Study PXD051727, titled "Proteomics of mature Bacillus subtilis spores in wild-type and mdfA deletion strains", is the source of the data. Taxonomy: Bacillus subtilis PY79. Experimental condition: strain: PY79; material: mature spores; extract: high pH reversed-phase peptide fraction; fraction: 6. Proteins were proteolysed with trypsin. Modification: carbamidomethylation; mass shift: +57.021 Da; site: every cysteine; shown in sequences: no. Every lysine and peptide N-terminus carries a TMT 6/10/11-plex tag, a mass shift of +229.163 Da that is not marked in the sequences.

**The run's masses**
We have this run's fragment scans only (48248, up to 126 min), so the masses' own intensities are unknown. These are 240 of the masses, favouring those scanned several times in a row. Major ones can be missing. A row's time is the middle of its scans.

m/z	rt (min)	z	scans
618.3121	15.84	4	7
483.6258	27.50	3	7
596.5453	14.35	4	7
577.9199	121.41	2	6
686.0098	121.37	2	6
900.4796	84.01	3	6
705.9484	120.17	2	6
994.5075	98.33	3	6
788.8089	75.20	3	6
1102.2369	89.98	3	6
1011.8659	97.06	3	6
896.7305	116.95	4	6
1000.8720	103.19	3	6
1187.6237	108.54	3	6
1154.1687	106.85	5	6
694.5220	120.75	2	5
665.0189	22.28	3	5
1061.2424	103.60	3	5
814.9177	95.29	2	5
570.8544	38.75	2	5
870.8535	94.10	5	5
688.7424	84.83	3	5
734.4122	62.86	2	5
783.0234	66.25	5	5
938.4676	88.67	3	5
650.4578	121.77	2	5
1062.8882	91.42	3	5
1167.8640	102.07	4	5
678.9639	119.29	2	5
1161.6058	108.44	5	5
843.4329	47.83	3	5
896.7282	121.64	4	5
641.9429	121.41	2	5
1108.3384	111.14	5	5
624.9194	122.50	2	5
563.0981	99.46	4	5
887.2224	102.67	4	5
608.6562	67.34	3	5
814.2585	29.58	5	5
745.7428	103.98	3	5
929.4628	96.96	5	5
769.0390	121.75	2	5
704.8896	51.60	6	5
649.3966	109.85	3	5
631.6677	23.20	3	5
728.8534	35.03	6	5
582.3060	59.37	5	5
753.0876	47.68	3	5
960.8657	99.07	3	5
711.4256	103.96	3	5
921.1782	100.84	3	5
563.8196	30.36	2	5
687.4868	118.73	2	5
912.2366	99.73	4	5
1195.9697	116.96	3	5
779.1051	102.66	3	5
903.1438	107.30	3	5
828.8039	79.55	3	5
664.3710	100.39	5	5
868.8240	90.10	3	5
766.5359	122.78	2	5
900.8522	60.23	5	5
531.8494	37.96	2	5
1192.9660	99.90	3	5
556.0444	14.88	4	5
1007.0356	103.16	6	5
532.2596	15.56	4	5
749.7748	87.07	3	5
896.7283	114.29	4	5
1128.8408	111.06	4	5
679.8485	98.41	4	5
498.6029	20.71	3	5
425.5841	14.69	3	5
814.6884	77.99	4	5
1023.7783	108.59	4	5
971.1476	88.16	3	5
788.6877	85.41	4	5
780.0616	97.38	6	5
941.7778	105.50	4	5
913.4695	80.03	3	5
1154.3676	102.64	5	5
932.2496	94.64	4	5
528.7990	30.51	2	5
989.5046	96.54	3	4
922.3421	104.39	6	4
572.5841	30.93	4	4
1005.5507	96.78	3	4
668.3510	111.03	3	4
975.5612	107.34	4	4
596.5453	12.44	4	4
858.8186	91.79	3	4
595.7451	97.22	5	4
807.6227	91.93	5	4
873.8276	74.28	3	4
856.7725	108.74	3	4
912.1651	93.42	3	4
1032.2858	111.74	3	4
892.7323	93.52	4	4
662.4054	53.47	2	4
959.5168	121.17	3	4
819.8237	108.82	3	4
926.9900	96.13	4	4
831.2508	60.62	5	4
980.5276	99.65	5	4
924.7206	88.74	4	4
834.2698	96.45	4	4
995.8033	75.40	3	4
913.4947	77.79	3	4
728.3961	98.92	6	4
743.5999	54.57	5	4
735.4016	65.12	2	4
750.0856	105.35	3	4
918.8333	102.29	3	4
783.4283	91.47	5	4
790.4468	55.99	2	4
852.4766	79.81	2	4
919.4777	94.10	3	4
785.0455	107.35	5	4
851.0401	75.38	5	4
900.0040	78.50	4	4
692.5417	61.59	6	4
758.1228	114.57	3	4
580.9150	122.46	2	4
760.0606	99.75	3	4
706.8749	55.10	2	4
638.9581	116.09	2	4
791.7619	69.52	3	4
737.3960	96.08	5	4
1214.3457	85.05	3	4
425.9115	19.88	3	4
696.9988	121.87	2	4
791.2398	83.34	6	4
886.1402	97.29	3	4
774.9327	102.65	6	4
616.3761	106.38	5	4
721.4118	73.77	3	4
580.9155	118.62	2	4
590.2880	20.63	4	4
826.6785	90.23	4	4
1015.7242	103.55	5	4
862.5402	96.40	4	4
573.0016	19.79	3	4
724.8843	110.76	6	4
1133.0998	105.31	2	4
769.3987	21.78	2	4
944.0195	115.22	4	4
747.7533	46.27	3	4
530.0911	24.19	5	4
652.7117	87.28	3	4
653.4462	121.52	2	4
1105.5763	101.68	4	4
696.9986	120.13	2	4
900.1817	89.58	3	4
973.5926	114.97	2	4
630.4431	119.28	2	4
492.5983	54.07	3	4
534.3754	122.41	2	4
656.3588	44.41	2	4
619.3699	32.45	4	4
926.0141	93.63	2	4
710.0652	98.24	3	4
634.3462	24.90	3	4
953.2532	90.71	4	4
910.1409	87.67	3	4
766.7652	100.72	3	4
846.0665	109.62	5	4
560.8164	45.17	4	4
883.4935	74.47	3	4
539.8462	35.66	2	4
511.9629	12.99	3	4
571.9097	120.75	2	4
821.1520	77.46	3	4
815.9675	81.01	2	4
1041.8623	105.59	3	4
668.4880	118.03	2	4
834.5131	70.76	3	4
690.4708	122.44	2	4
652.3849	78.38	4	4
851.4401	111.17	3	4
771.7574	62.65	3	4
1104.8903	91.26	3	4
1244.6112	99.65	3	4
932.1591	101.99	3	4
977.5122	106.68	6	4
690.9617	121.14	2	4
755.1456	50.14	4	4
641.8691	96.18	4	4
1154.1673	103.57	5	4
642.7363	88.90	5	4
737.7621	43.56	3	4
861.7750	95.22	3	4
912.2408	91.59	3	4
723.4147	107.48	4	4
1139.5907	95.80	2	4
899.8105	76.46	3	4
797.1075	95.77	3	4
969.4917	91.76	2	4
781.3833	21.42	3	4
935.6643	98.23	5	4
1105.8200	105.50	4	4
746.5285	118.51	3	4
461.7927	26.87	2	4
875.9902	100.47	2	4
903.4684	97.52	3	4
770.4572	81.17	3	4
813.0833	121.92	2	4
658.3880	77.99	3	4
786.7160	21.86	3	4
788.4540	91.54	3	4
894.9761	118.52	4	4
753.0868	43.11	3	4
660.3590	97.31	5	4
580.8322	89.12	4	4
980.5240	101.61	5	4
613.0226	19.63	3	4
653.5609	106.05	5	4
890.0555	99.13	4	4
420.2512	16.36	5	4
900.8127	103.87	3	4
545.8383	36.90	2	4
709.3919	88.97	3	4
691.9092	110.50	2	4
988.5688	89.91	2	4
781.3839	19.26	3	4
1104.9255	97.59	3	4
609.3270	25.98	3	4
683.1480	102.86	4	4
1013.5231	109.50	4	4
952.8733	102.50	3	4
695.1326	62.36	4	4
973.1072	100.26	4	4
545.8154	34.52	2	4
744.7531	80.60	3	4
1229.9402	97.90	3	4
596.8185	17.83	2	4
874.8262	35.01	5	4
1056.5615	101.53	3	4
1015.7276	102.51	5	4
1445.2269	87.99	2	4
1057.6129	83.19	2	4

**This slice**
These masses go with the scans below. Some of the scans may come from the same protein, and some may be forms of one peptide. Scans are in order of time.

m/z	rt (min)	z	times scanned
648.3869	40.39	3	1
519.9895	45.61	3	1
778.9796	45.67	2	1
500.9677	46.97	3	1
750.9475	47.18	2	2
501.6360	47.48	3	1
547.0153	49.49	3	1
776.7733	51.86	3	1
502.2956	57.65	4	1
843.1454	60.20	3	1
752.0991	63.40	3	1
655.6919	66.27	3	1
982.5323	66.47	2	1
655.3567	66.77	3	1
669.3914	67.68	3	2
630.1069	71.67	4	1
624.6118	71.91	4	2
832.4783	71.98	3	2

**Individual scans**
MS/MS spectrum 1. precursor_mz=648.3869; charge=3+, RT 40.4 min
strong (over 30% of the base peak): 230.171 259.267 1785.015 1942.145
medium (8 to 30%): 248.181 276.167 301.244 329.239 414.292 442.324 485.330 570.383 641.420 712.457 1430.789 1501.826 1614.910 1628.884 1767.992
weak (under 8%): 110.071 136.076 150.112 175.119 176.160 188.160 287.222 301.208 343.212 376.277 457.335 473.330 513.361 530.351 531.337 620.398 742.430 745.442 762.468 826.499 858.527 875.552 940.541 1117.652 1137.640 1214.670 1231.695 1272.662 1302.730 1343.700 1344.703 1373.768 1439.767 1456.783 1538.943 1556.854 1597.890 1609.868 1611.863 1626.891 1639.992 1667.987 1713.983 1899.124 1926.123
Identified fragments:
175.12 → y1
230.17 → tag ion
276.17 → y2
301.24 → a1
329.24 → b1
442.32 → b2
513.36 → b3
570.38 → b4
641.42 → b5
712.46 → b6
745.44 → y4-NH3
762.47 → y4
826.50 → b7
858.53 → y5-NH3
875.55 → y5
940.54 → b8
1117.65 → y7
1214.67 → y8-NH3
1231.70 → y8
1302.73 → y9
1373.77 → y10
1430.79 → y11
1501.83 → y12
1538.94 → b11
1597.89 → y13-NH3
1614.91 → y13
1639.99 → a12
1667.99 → b12
Suggested sequence: VIAGAANNQLKETR, probability 99%

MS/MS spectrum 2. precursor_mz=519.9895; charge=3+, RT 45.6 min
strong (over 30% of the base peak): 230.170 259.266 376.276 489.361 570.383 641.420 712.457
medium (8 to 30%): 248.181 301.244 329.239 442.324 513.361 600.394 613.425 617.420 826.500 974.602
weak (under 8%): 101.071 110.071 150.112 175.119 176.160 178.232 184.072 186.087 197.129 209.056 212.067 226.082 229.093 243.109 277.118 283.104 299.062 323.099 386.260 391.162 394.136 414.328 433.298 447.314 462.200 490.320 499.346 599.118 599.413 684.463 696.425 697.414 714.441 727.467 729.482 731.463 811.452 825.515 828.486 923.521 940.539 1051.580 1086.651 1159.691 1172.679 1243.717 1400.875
Identified fragments:
101.07 → immonium Q
186.09 → AN internal
229.09 → NN internal
230.17 → tag ion
243.11 → NQ internal
301.24 → a1
329.24 → b1
376.28 → y1
414.33 → a2
442.32 → b2
489.36 → y2
513.36 → b3
570.38 → b4
599.41 → y3-H2O
600.39 → y3-NH3
613.43 → a5
617.42 → y3
641.42 → b5
684.46 → a6
712.46 → b6
714.44 → y4-NH3
731.46 → y4
826.50 → b7
828.49 → y5-NH3
923.52 → b8-NH3
940.54 → b8
1051.58 → b9-NH3
Suggested sequence: VIAGAANNQLK with an M+1 precursor, probability 99%

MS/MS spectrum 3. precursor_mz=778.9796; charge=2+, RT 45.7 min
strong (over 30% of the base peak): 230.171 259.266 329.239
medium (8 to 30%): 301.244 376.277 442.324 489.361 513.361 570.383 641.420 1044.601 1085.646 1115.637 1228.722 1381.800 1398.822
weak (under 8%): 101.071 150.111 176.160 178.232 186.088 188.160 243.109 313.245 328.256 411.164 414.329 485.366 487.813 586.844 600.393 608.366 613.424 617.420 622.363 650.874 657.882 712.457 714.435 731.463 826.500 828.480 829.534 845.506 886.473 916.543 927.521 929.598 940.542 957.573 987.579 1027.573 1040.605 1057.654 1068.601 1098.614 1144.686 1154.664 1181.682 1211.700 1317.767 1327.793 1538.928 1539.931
Against scan 1, this peptide measures about 386.19 Da lighter. The peaks in common include that scan's b1, b2, b3, b4, b5, b6, b7 and b8. Shifted by that mass: that scan's y4 to 376.28 (y1 here), y5 to 489.36 (y2 here), y7 to 731.46 (y4 here), y8 to 845.51 (y5 here), y9 to 916.54 (y6 here).
Identified fragments:
101.07 → immonium Q
186.09 → AN internal
230.17 → tag ion
243.11 → NQ internal
301.24 → a1
329.24 → b1
376.28 → y1
414.33 → a2
442.32 → b2
485.37 → a3
489.36 → y2
513.36 → b3
570.38 → b4
600.39 → y3-NH3
613.42 → a5
617.42 → y3
641.42 → b5
712.46 → b6
714.44 → y4-NH3
731.46 → y4
826.50 → b7
828.48 → y5-NH3
845.51 → y5
916.54 → y6
940.54 → b8
987.58 → y7
1027.57 → y8-NH3
1040.61 → a9
1044.60 → y8
1068.60 → b9
1098.61 → y9-NH3
1115.64 → y9
1181.68 → b10
1211.70 → y10-NH3
1228.72 → y10
Suggested sequence: VIAGAANNQLK, probability 99%

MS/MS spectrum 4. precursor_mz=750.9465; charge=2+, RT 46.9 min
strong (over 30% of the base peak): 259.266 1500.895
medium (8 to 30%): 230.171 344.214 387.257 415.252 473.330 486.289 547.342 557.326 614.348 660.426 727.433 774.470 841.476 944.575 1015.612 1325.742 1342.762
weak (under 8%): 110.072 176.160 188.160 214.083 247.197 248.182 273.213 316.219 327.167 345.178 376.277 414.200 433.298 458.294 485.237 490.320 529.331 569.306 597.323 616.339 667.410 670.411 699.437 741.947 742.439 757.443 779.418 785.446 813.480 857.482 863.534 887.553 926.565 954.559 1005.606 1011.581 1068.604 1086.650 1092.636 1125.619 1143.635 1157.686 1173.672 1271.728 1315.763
Identified fragments:
230.17 → tag ion
316.22 → a1
344.21 → b1
376.28 → y1
387.26 → a2
415.25 → b2
433.30 → y2
458.29 → a3
486.29 → b3
490.32 → y3
529.33 → y4-H2O
547.34 → y4
557.33 → b4
597.32 → b5-NH3
614.35 → b5
660.43 → y5
699.44 → a6
727.43 → b6
741.95 → p-H2O^2
742.44 → p-NH3^2
757.44 → y6-NH3
774.47 → y6
813.48 → a7
841.48 → b7
887.55 → y7
926.57 → a8
944.58 → y8
954.56 → b8
1011.58 → b9
1015.61 → y9
1068.60 → b10
1086.65 → y10
1125.62 → b11
1157.69 → y11
1500.90 → p
Suggested sequence: NAAAGLNLGGGK, probability 99%

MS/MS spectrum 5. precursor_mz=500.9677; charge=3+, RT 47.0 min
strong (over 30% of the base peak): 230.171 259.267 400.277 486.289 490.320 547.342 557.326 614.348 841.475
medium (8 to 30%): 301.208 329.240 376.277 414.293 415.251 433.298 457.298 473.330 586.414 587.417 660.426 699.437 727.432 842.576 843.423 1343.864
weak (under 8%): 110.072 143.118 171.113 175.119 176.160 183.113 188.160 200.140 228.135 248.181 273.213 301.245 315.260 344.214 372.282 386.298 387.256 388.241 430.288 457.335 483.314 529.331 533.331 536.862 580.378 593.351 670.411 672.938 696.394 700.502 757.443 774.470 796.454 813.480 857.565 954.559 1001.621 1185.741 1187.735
Same neutral mass as scan 4, in a different charge state and at about the same time. Shared peaks include scan 4's b7, b8, y1, y2, y3, y4, y5 and y6.
Identified fragments:
143.12 → GL-CO internal
171.11 → GL internal
200.14 → LN-CO internal
228.14 → LN internal
230.17 → tag ion
344.21 → b1
376.28 → y1
387.26 → a2
415.25 → b2
433.30 → y2
486.29 → b3
490.32 → y3
529.33 → y4-H2O
547.34 → y4
557.33 → b4
614.35 → b5
660.43 → y5
699.44 → a6
727.43 → b6
757.44 → y6-NH3
774.47 → y6
813.48 → a7
841.48 → b7
954.56 → b8
Suggested sequence: NAAAGLNLGGGK, probability 99%

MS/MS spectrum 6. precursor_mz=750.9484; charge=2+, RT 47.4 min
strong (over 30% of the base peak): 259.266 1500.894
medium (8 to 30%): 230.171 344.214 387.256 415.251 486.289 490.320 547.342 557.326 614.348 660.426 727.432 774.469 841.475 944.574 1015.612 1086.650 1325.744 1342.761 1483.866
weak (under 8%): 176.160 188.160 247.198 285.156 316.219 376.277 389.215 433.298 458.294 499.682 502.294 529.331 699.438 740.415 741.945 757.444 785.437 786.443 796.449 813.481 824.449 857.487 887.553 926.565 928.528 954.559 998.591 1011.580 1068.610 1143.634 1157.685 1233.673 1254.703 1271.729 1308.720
Same neutral mass as scan 5, at another charge and at about the same time. The peaks in common include that scan's b7, b8, y1, y2, y3, y4, y5 and y6.
Identified fragments:
230.17 → tag ion
285.16 → GLN internal
316.22 → a1
344.21 → b1
376.28 → y1
387.26 → a2
415.25 → b2
433.30 → y2
458.29 → a3
486.29 → b3
490.32 → y3
529.33 → y4-H2O
547.34 → y4
557.33 → b4
614.35 → b5
660.43 → y5
699.44 → a6
727.43 → b6
741.95 → p-H2O^2
757.44 → y6-NH3
774.47 → y6
813.48 → a7
824.45 → b7-NH3
841.48 → b7
887.55 → y7
926.57 → a8
944.57 → y8
954.56 → b8
998.59 → y9-NH3
1011.58 → b9
1015.61 → y9
1068.61 → b10
1086.65 → y10
1157.69 → y11
1500.89 → p
Suggested sequence: NAAAGLNLGGGK, probability 99%

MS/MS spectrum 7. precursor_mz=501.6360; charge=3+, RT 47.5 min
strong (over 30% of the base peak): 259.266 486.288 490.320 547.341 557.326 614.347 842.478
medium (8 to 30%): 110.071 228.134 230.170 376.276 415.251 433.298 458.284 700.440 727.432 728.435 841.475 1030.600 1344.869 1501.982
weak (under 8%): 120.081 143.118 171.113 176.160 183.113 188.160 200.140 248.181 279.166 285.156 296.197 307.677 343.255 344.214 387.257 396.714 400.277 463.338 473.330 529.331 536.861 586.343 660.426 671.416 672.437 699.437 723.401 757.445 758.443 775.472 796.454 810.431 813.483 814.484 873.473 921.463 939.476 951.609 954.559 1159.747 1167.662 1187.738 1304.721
Identified fragments:
143.12 → GL-CO internal
171.11 → GL internal
200.14 → LN-CO internal
228.13 → LN internal
230.17 → tag ion
285.16 → GLN internal
344.21 → b1
376.28 → y1
387.26 → a2
415.25 → b2
433.30 → y2
486.29 → b3
490.32 → y3
529.33 → y4-H2O
547.34 → y4
557.33 → b4
614.35 → b5
660.43 → y5
699.44 → a6
700.44 → a6 iso1
727.43 → b6
728.44 → b6 iso1
757.45 → y6-NH3
758.44 → y6-NH3 iso1
813.48 → a7
814.48 → a7 iso1
841.48 → b7
842.48 → b7 iso1
954.56 → b8
Suggested sequence: NAAAGLNLGGGK with an M+2 precursor, probability 99%

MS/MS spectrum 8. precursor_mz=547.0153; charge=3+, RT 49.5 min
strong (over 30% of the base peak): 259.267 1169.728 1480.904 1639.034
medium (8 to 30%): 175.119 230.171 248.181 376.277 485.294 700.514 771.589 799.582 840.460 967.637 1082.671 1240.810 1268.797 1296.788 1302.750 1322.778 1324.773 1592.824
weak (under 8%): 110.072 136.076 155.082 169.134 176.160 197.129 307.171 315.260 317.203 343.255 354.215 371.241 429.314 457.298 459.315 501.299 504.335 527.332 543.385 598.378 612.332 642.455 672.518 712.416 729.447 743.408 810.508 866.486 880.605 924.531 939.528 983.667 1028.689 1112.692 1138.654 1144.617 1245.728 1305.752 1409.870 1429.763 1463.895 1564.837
Identified fragments:
175.12 → y1
230.17 → tag ion
315.26 → a1
343.26 → b1
354.22 → y3-NH3
371.24 → y3
527.33 → y5
672.52 → a2
700.51 → b2
743.41 → y7
771.59 → a3
799.58 → b3
840.46 → y8
939.53 → y9
983.67 → b5
1169.73 → b7
1240.81 → a8
1268.80 → b8
1296.79 → y10
1639.03 → p
Suggested sequence: IKVPSEGVPVR, probability 99%

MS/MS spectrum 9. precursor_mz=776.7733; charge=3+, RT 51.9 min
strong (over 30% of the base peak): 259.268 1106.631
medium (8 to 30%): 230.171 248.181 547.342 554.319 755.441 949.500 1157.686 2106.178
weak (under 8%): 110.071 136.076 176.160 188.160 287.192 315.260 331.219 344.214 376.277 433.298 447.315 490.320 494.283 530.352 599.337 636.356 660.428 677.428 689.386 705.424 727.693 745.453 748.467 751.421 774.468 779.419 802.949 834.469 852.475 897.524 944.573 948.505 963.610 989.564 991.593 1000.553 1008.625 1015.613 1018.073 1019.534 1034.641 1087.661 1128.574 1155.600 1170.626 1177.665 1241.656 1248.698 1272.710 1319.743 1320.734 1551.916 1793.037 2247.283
Identified fragments:
136.08 → immonium Y
230.17 → tag ion
287.19 → b1
376.28 → y1
433.30 → y2
490.32 → y3
547.34 → y4
660.43 → y5
774.47 → y6
944.57 → y8
991.59 → b5-CH4SO
1015.61 → y9
1106.63 → b6-CH4SO
1157.69 → y11
1170.63 → b6
1177.67 → b7-CH4SO
1241.66 → b7
1248.70 → b8-CH4SO
1272.71 → y12
1319.74 → b9-CH4SO
1793.04 → y14
Suggested sequence: GM(ox)TYKN(deam)AAAGLNLGGGK with an M+1 precursor, probability 90%

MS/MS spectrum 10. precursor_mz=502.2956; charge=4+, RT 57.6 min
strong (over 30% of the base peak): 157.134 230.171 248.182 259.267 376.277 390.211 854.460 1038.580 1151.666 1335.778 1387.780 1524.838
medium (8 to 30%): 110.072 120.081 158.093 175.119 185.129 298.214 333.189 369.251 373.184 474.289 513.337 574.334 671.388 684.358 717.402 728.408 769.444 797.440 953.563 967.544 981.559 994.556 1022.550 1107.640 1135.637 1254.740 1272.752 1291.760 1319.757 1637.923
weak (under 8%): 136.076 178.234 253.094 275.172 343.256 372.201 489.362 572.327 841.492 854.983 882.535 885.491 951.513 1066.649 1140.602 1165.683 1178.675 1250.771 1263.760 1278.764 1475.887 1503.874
Identified fragments:
110.07 → immonium H
158.09 → y1-NH3
175.12 → y1
230.17 → tag ion
298.21 → IIA internal
333.19 → y3
372.20 → y4-H2O
373.18 → y4-NH3
390.21 → y4
574.33 → y6
671.39 → y7
728.41 → y8
841.49 → y9
1140.60 → y12-H2O
1165.68 → b9
1250.77 → a10
1278.76 → b10
1335.78 → b11
1475.89 → a13
1503.87 → b13
Suggested sequence: AIIAIHDTTLGPALGGTR, probability 90%

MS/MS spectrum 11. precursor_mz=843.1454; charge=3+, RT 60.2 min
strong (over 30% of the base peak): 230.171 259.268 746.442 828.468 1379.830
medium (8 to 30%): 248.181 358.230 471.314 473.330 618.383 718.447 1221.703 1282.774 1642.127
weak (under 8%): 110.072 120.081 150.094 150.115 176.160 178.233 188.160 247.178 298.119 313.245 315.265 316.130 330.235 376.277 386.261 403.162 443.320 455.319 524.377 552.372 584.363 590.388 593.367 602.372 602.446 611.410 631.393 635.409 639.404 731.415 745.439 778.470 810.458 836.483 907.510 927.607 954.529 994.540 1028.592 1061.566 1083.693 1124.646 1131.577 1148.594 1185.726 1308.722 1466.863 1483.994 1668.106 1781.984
Identified fragments:
120.08 → immonium F
230.17 → tag ion
316.13 → PW(diox) internal
330.24 → a1
358.23 → b1
376.28 → y1
403.16 → PW(diox)S internal
443.32 → a2
455.32 → y2-H2O
471.31 → b2
473.33 → y2
552.37 → PPK internal
584.36 → y3-H2O
590.39 → a3
593.37 → y6^2
602.37 → y3
618.38 → b3
639.40 → SPPK internal
718.45 → a4
731.42 → y4
746.44 → b4
778.47 → PPKPE internal
810.46 → y5-H2O
828.47 → y5
907.51 → PPKPEE internal
954.53 → b12-H2O^2
1061.57 → b6
1131.58 → b7-NH3
1148.59 → b7
1185.73 → y6
1282.77 → y7
1379.83 → y8
1466.86 → y9
1781.98 → y11
Suggested sequence: QLFQPW(diox)SPPKPEEPK, probability 90%

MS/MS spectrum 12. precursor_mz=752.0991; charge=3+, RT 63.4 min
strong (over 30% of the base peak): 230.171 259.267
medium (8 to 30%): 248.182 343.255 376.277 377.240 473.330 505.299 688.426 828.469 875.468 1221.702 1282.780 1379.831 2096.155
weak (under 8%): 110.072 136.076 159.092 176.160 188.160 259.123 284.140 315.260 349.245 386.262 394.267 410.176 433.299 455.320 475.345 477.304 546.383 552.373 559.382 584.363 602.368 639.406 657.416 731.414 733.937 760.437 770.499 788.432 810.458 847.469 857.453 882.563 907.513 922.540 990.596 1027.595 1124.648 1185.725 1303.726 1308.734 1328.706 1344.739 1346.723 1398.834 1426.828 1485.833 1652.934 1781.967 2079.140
Relative to scan 11, the neutral mass is about 273.14 Da lighter. The peaks in common include that scan's y1, y2, y3, y4, y5, y6, y7 and y8. Shifted by that mass: scan 11's b6 to 788.43 (b4 here), b7 to 875.47 (b5 here).
Identified fragments:
159.09 → immonium W
230.17 → tag ion
349.25 → a1
376.28 → y1
377.24 → b1
455.32 → y2-H2O
473.33 → y2
477.30 → a2
505.30 → b2
552.37 → PPK internal
584.36 → y3-H2O
602.37 → y3
639.41 → SPPK internal
731.41 → y4
733.94 → y9^2
760.44 → a4
788.43 → b4
810.46 → y5-H2O
828.47 → y5
847.47 → a5
857.45 → b5-H2O
875.47 → b5
907.51 → PPKPEE internal
922.54 → PWSPPK internal
1185.73 → y6
1282.78 → y7
1379.83 → y8
1398.83 → a8
1426.83 → b8
1652.93 → b10
1781.97 → b11
Suggested sequence: FQPWSPPKPEEPK, probability 99%

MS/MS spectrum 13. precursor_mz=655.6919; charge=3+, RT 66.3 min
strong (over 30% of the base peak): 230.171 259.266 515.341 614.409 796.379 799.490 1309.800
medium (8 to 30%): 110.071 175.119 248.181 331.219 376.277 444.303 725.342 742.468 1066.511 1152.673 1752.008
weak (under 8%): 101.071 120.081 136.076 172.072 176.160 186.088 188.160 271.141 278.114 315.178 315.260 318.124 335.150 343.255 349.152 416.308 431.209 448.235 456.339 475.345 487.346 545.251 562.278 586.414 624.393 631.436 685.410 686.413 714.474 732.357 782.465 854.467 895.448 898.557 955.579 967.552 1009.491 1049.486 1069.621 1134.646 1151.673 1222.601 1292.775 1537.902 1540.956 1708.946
Identified fragments:
101.07 → immonium Q
136.08 → immonium Y
172.07 → GN internal
175.12 → y1
186.09 → QG internal
230.17 → tag ion
271.14 → VGN internal
278.11 → YN internal
318.12 → y2-NH3
331.22 → b1
335.15 → y2
349.15 → AYN internal
416.31 → a2
431.21 → y3-NH3
444.30 → b2
448.24 → y3
487.35 → a3
515.34 → b3
545.25 → y4-NH3
562.28 → y4
586.41 → a4
614.41 → b4
714.47 → a5
725.34 → y5
742.47 → b5
782.47 → b6-NH3
796.38 → y6
799.49 → b6
895.45 → y7
898.56 → b7
955.58 → b8
1009.49 → y8
1049.49 → y9-NH3
1066.51 → y9
1069.62 → b9
1151.67 → b10-NH3
1152.67 → b10-NH3 iso1
1222.60 → y11
Suggested sequence: TIAVQGVGNVAYNLCR with an M+1 precursor, probability 99%

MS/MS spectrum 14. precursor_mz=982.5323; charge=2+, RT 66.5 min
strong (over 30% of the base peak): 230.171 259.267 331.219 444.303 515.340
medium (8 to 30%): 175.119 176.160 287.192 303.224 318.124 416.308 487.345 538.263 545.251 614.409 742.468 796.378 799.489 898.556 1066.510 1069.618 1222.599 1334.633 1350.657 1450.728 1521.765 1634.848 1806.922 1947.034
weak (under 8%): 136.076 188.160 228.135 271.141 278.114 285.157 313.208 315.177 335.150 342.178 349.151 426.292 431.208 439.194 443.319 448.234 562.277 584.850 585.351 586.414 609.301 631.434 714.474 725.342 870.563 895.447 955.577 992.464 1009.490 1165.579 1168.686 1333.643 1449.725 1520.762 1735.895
Identified fragments:
136.08 → immonium Y
175.12 → y1
228.14 → VQ internal
230.17 → tag ion
271.14 → VGN internal
278.11 → YN internal
285.16 → VQG internal
303.22 → a1
318.12 → y2-NH3
331.22 → b1
335.15 → y2
342.18 → QGVG internal
349.15 → AYN internal
416.31 → a2
426.29 → b2-H2O
431.21 → y3-NH3
444.30 → b2
448.23 → y3
487.35 → a3
515.34 → b3
545.25 → y4-NH3
562.28 → y4
586.41 → a4
614.41 → b4
714.47 → a5
725.34 → y5
742.47 → b5
796.38 → y6
799.49 → b6
870.56 → a7
895.45 → y7
898.56 → b7
955.58 → b8
992.46 → y8-NH3
1009.49 → y8
1066.51 → y9
1069.62 → b9
1165.58 → y10
1168.69 → b10
1222.60 → y11
1333.64 → y12-NH3
1350.66 → y12
1449.73 → y13
1450.73 → y13 iso1
1520.76 → y14
Suggested sequence: TIAVQGVGNVAYNLCR, probability 99%

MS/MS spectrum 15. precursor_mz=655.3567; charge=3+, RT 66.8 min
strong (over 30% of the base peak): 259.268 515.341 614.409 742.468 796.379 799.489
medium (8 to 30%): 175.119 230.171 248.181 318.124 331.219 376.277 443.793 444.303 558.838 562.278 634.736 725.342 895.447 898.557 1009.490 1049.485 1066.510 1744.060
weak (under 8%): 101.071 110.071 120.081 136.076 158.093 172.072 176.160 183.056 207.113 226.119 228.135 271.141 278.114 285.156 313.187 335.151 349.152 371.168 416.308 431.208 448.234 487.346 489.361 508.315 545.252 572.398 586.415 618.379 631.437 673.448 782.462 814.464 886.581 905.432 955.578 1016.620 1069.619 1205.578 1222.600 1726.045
The same neutral mass as scan 14, at another charge and at about the same time. The peaks in common include that scan's y3, y4, y5, y6, y7, y8, y9 and y11.
Identified fragments:
101.07 → immonium Q
136.08 → immonium Y
158.09 → y1-NH3
172.07 → GN internal
175.12 → y1
228.14 → VQ internal
230.17 → tag ion
271.14 → VGN internal
278.11 → YN internal
285.16 → VQG internal
318.12 → y2-NH3
331.22 → b1
335.15 → y2
349.15 → AYN internal
416.31 → a2
431.21 → y3-NH3
444.30 → b2
448.23 → y3
487.35 → a3
515.34 → b3
545.25 → y4-NH3
562.28 → y4
586.42 → a4
614.41 → b4
725.34 → y5
742.47 → b5
782.46 → b6-NH3
796.38 → y6
799.49 → b6
895.45 → y7
898.56 → b7
955.58 → b8
1009.49 → y8
1049.49 → y9-NH3
1066.51 → y9
1069.62 → b9
1205.58 → y11-NH3
1222.60 → y11
Suggested sequence: TIAVQGVGNVAYNLCR, probability 99%

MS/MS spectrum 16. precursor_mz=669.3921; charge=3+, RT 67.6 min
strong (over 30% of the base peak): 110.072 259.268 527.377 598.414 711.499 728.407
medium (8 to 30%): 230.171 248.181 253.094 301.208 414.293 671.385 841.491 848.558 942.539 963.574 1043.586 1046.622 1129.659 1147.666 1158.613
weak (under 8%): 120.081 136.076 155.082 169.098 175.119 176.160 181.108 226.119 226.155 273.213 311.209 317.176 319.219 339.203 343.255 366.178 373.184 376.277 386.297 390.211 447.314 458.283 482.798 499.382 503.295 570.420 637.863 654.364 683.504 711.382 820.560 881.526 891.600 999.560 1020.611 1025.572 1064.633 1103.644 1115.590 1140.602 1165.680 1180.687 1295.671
Same neutral mass as scan 10, at another charge, but 10 min later. Recurring here: that scan's b9, y1, y4, y7, y8 and y9.
Identified fragments:
110.07 → immonium H
155.08 → GP internal
169.10 → PA internal
175.12 → y1
226.12 → GPA internal
230.17 → tag ion
253.09 → HD internal
273.21 → a1
301.21 → b1
339.20 → LGPA internal
366.18 → IHD internal
373.18 → y4-NH3
386.30 → a2
390.21 → y4
414.29 → b2
499.38 → a3
503.30 → y5
527.38 → b3
570.42 → a4
598.41 → b4
654.36 → y7-NH3
671.39 → y7
683.50 → a5
711.38 → y8-NH3
711.50 → b5
728.41 → y8
820.56 → a6
841.49 → y9
848.56 → b6
942.54 → y10
1025.57 → y11-H2O
1043.59 → y11
1046.62 → b8-H2O
1064.63 → b8
1140.60 → y12-H2O
1147.67 → b9-H2O
1158.61 → y12
1165.68 → b9
1295.67 → y13
Suggested sequence: AIIAIHDTTLGPALGGTR, probability 99%

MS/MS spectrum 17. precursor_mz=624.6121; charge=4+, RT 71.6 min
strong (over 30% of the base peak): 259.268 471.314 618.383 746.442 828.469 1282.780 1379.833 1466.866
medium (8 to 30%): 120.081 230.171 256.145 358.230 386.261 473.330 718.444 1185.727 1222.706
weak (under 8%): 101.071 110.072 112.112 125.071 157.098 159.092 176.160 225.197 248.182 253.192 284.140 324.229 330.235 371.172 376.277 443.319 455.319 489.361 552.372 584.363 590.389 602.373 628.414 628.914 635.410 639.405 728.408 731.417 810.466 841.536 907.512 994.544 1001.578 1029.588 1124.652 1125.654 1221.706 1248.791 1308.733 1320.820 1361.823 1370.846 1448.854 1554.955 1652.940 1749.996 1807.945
Compared with scan 11, this peptide measures about 32.00 Da lighter. Recurring here: scan 11's y2, y3, y4, y5, y6, y7, y8 and y9. Shifted by that mass: that scan's y11 to 1750.00.
Identified fragments:
101.07 → immonium Q
120.08 → immonium F
159.09 → immonium W
230.17 → tag ion
256.15 → PW-CO internal
284.14 → PW internal
330.24 → a1
358.23 → b1
371.17 → PWS internal
376.28 → y1
443.32 → a2
455.32 → y2-H2O
471.31 → b2
473.33 → y2
552.37 → PPK internal
584.36 → y3-H2O
590.39 → a3
602.37 → y3
618.38 → b3
639.41 → SPPK internal
718.44 → a4
731.42 → y4
746.44 → b4
810.47 → y5-H2O
828.47 → y5
907.51 → PPKPEE internal
1185.73 → y6
1282.78 → y7
1361.82 → y8-H2O
1379.83 → y8
1448.85 → y9-H2O
1466.87 → y9
1652.94 → y10
1750.00 → y11
Suggested sequence: QLFQPWSPPKPEEPK, probability 99%

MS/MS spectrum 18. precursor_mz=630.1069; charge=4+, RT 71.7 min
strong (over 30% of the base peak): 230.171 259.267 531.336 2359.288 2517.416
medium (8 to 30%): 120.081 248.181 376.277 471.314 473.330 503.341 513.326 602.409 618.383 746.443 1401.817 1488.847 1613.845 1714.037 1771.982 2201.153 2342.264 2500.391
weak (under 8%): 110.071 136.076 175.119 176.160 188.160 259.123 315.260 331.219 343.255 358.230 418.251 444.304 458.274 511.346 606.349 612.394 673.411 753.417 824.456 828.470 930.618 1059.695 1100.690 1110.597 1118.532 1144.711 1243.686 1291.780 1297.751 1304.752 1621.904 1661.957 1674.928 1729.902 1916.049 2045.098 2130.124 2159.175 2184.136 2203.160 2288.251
Against scan 17, this peptide measures about 21.98 Da heavier. Recurring here: scan 17's b1, b2, b3, b4, y1 and y2. Moved by the same mass: that scan's y7 to 1304.75, y8 to 1401.82, y9 to 1488.85, y10 to 1674.93, y11 to 1771.98.
Identified fragments:
120.08 → immonium F
230.17 → tag ion
358.23 → b1
376.28 → y1
471.31 → b2
473.33 → y2
606.35 → KPE(na) internal
618.38 → b3
746.44 → b4
1304.75 → y7
1401.82 → y8
1488.85 → y9
1674.93 → y10
1771.98 → y11
1916.05 → b12
2045.10 → b13
2517.42 → p
Suggested sequence: QLFQPWSPPKPEEPK with a sodium ion in place of a proton (+21.982 Da); the site is not settled, probability 90%

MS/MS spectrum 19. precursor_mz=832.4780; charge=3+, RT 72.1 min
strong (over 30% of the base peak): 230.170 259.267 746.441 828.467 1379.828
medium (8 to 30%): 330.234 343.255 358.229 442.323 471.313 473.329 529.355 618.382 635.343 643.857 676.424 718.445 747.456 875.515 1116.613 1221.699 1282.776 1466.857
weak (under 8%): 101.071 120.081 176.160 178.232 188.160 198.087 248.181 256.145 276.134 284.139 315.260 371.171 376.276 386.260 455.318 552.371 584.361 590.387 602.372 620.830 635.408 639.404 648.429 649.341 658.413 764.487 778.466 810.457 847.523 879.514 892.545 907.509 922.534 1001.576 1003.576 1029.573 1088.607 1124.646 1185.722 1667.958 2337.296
Same neutral mass as scan 17, at another charge and at about the same time. Recurring here: scan 17's y1, y2, y3, y5, y6, y7, y8 and y9.
Identified fragments:
101.07 → immonium Q
120.08 → immonium F
230.17 → tag ion
256.15 → PW-CO internal
276.13 → FQ internal
284.14 → PW internal
330.23 → a1
358.23 → b1
371.17 → PWS internal
376.28 → y1
455.32 → y2-H2O
471.31 → b2
473.33 → y2
552.37 → PPK internal
584.36 → y3-H2O
590.39 → a3
602.37 → y3
618.38 → b3
639.40 → SPPK internal
718.45 → a4
746.44 → b4
778.47 → PPKPE internal
810.46 → y5-H2O
828.47 → y5
907.51 → PPKPEE internal
922.53 → PWSPPK internal
1001.58 → a6
1029.57 → b6
1088.61 → a7
1116.61 → b7
1185.72 → y6
1282.78 → y7
1379.83 → y8
1466.86 → y9
1667.96 → b10
Suggested sequence: QLFQPWSPPKPEEPK, probability 99%

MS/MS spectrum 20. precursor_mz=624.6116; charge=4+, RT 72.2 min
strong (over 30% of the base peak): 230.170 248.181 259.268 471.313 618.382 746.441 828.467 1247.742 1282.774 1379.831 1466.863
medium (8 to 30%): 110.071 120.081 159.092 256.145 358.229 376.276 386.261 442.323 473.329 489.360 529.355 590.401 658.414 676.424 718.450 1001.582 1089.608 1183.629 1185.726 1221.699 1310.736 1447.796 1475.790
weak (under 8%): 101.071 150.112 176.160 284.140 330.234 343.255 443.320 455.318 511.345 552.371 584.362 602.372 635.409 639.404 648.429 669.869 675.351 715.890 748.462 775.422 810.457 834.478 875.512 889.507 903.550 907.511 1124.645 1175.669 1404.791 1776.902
Same precursor as scan 17. Recurring here: scan 17's y1, y2, y3, y5, y6, y7, y8 and y9.
Identified fragments:
101.07 → immonium Q
120.08 → immonium F
159.09 → immonium W
230.17 → tag ion
256.15 → PW-CO internal
284.14 → PW internal
330.23 → a1
358.23 → b1
376.28 → y1
443.32 → a2
455.32 → y2-H2O
471.31 → b2
473.33 → y2
552.37 → PPK internal
584.36 → y3-H2O
602.37 → y3
618.38 → b3
639.40 → SPPK internal
718.45 → a4
746.44 → b4
810.46 → y5-H2O
828.47 → y5
907.51 → PPKPEE internal
1185.73 → y6
1282.77 → y7
1379.83 → y8
1466.86 → y9
Suggested sequence: QLFQPWSPPKPEEPK, probability 99%

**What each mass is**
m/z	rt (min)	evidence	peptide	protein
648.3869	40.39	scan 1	VIAGAANNQLKETR	yqiT
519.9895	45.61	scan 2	VIAGAANNQLK with an M+1 precursor	yqiT
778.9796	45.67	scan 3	VIAGAANNQLK	yqiT
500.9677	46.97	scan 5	NAAAGLNLGGGK	yqiT
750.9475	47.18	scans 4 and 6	NAAAGLNLGGGK	yqiT
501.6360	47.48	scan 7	NAAAGLNLGGGK with an M+2 precursor	yqiT
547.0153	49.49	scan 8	IKVPSEGVPVR	safA
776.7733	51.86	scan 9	GM(ox)TYKN(deam)AAAGLNLGGGK with an M+1 precursor	yqiT
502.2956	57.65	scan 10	AIIAIHDTTLGPALGGTR	yqiT
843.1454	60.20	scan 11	QLFQPW(diox)SPPKPEEPK	safA
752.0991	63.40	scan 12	FQPWSPPKPEEPK	safA
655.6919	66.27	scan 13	TIAVQGVGNVAYNLCR with an M+1 precursor	yqiT
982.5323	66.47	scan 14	TIAVQGVGNVAYNLCR	yqiT
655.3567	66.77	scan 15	TIAVQGVGNVAYNLCR	yqiT
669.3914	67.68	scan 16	AIIAIHDTTLGPALGGTR	yqiT
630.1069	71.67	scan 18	QLFQPWSPPKPEEPK with a sodium ion in place of a proton (+21.982 Da); the site is not settled	safA
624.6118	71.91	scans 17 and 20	QLFQPWSPPKPEEPK	safA
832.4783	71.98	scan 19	QLFQPWSPPKPEEPK	safA

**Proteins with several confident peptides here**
- Scans 1, 2, 3, 4, 5, 6, 7, 9, 10, 13, 14, 15 and 16: 6 peptides of Leucine dehydrogenase (yqiT, P54531). These scans cover residues 27-44, 64-80, 175-190 and 255-268 of its 364 residues.
- Scans 8, 11, 12, 17, 18, 19 and 20: 3 peptides of SpoIVD-associated factor A (safA, O32062). These scans cover residues 45-55 and 124-138 of its 387 residues.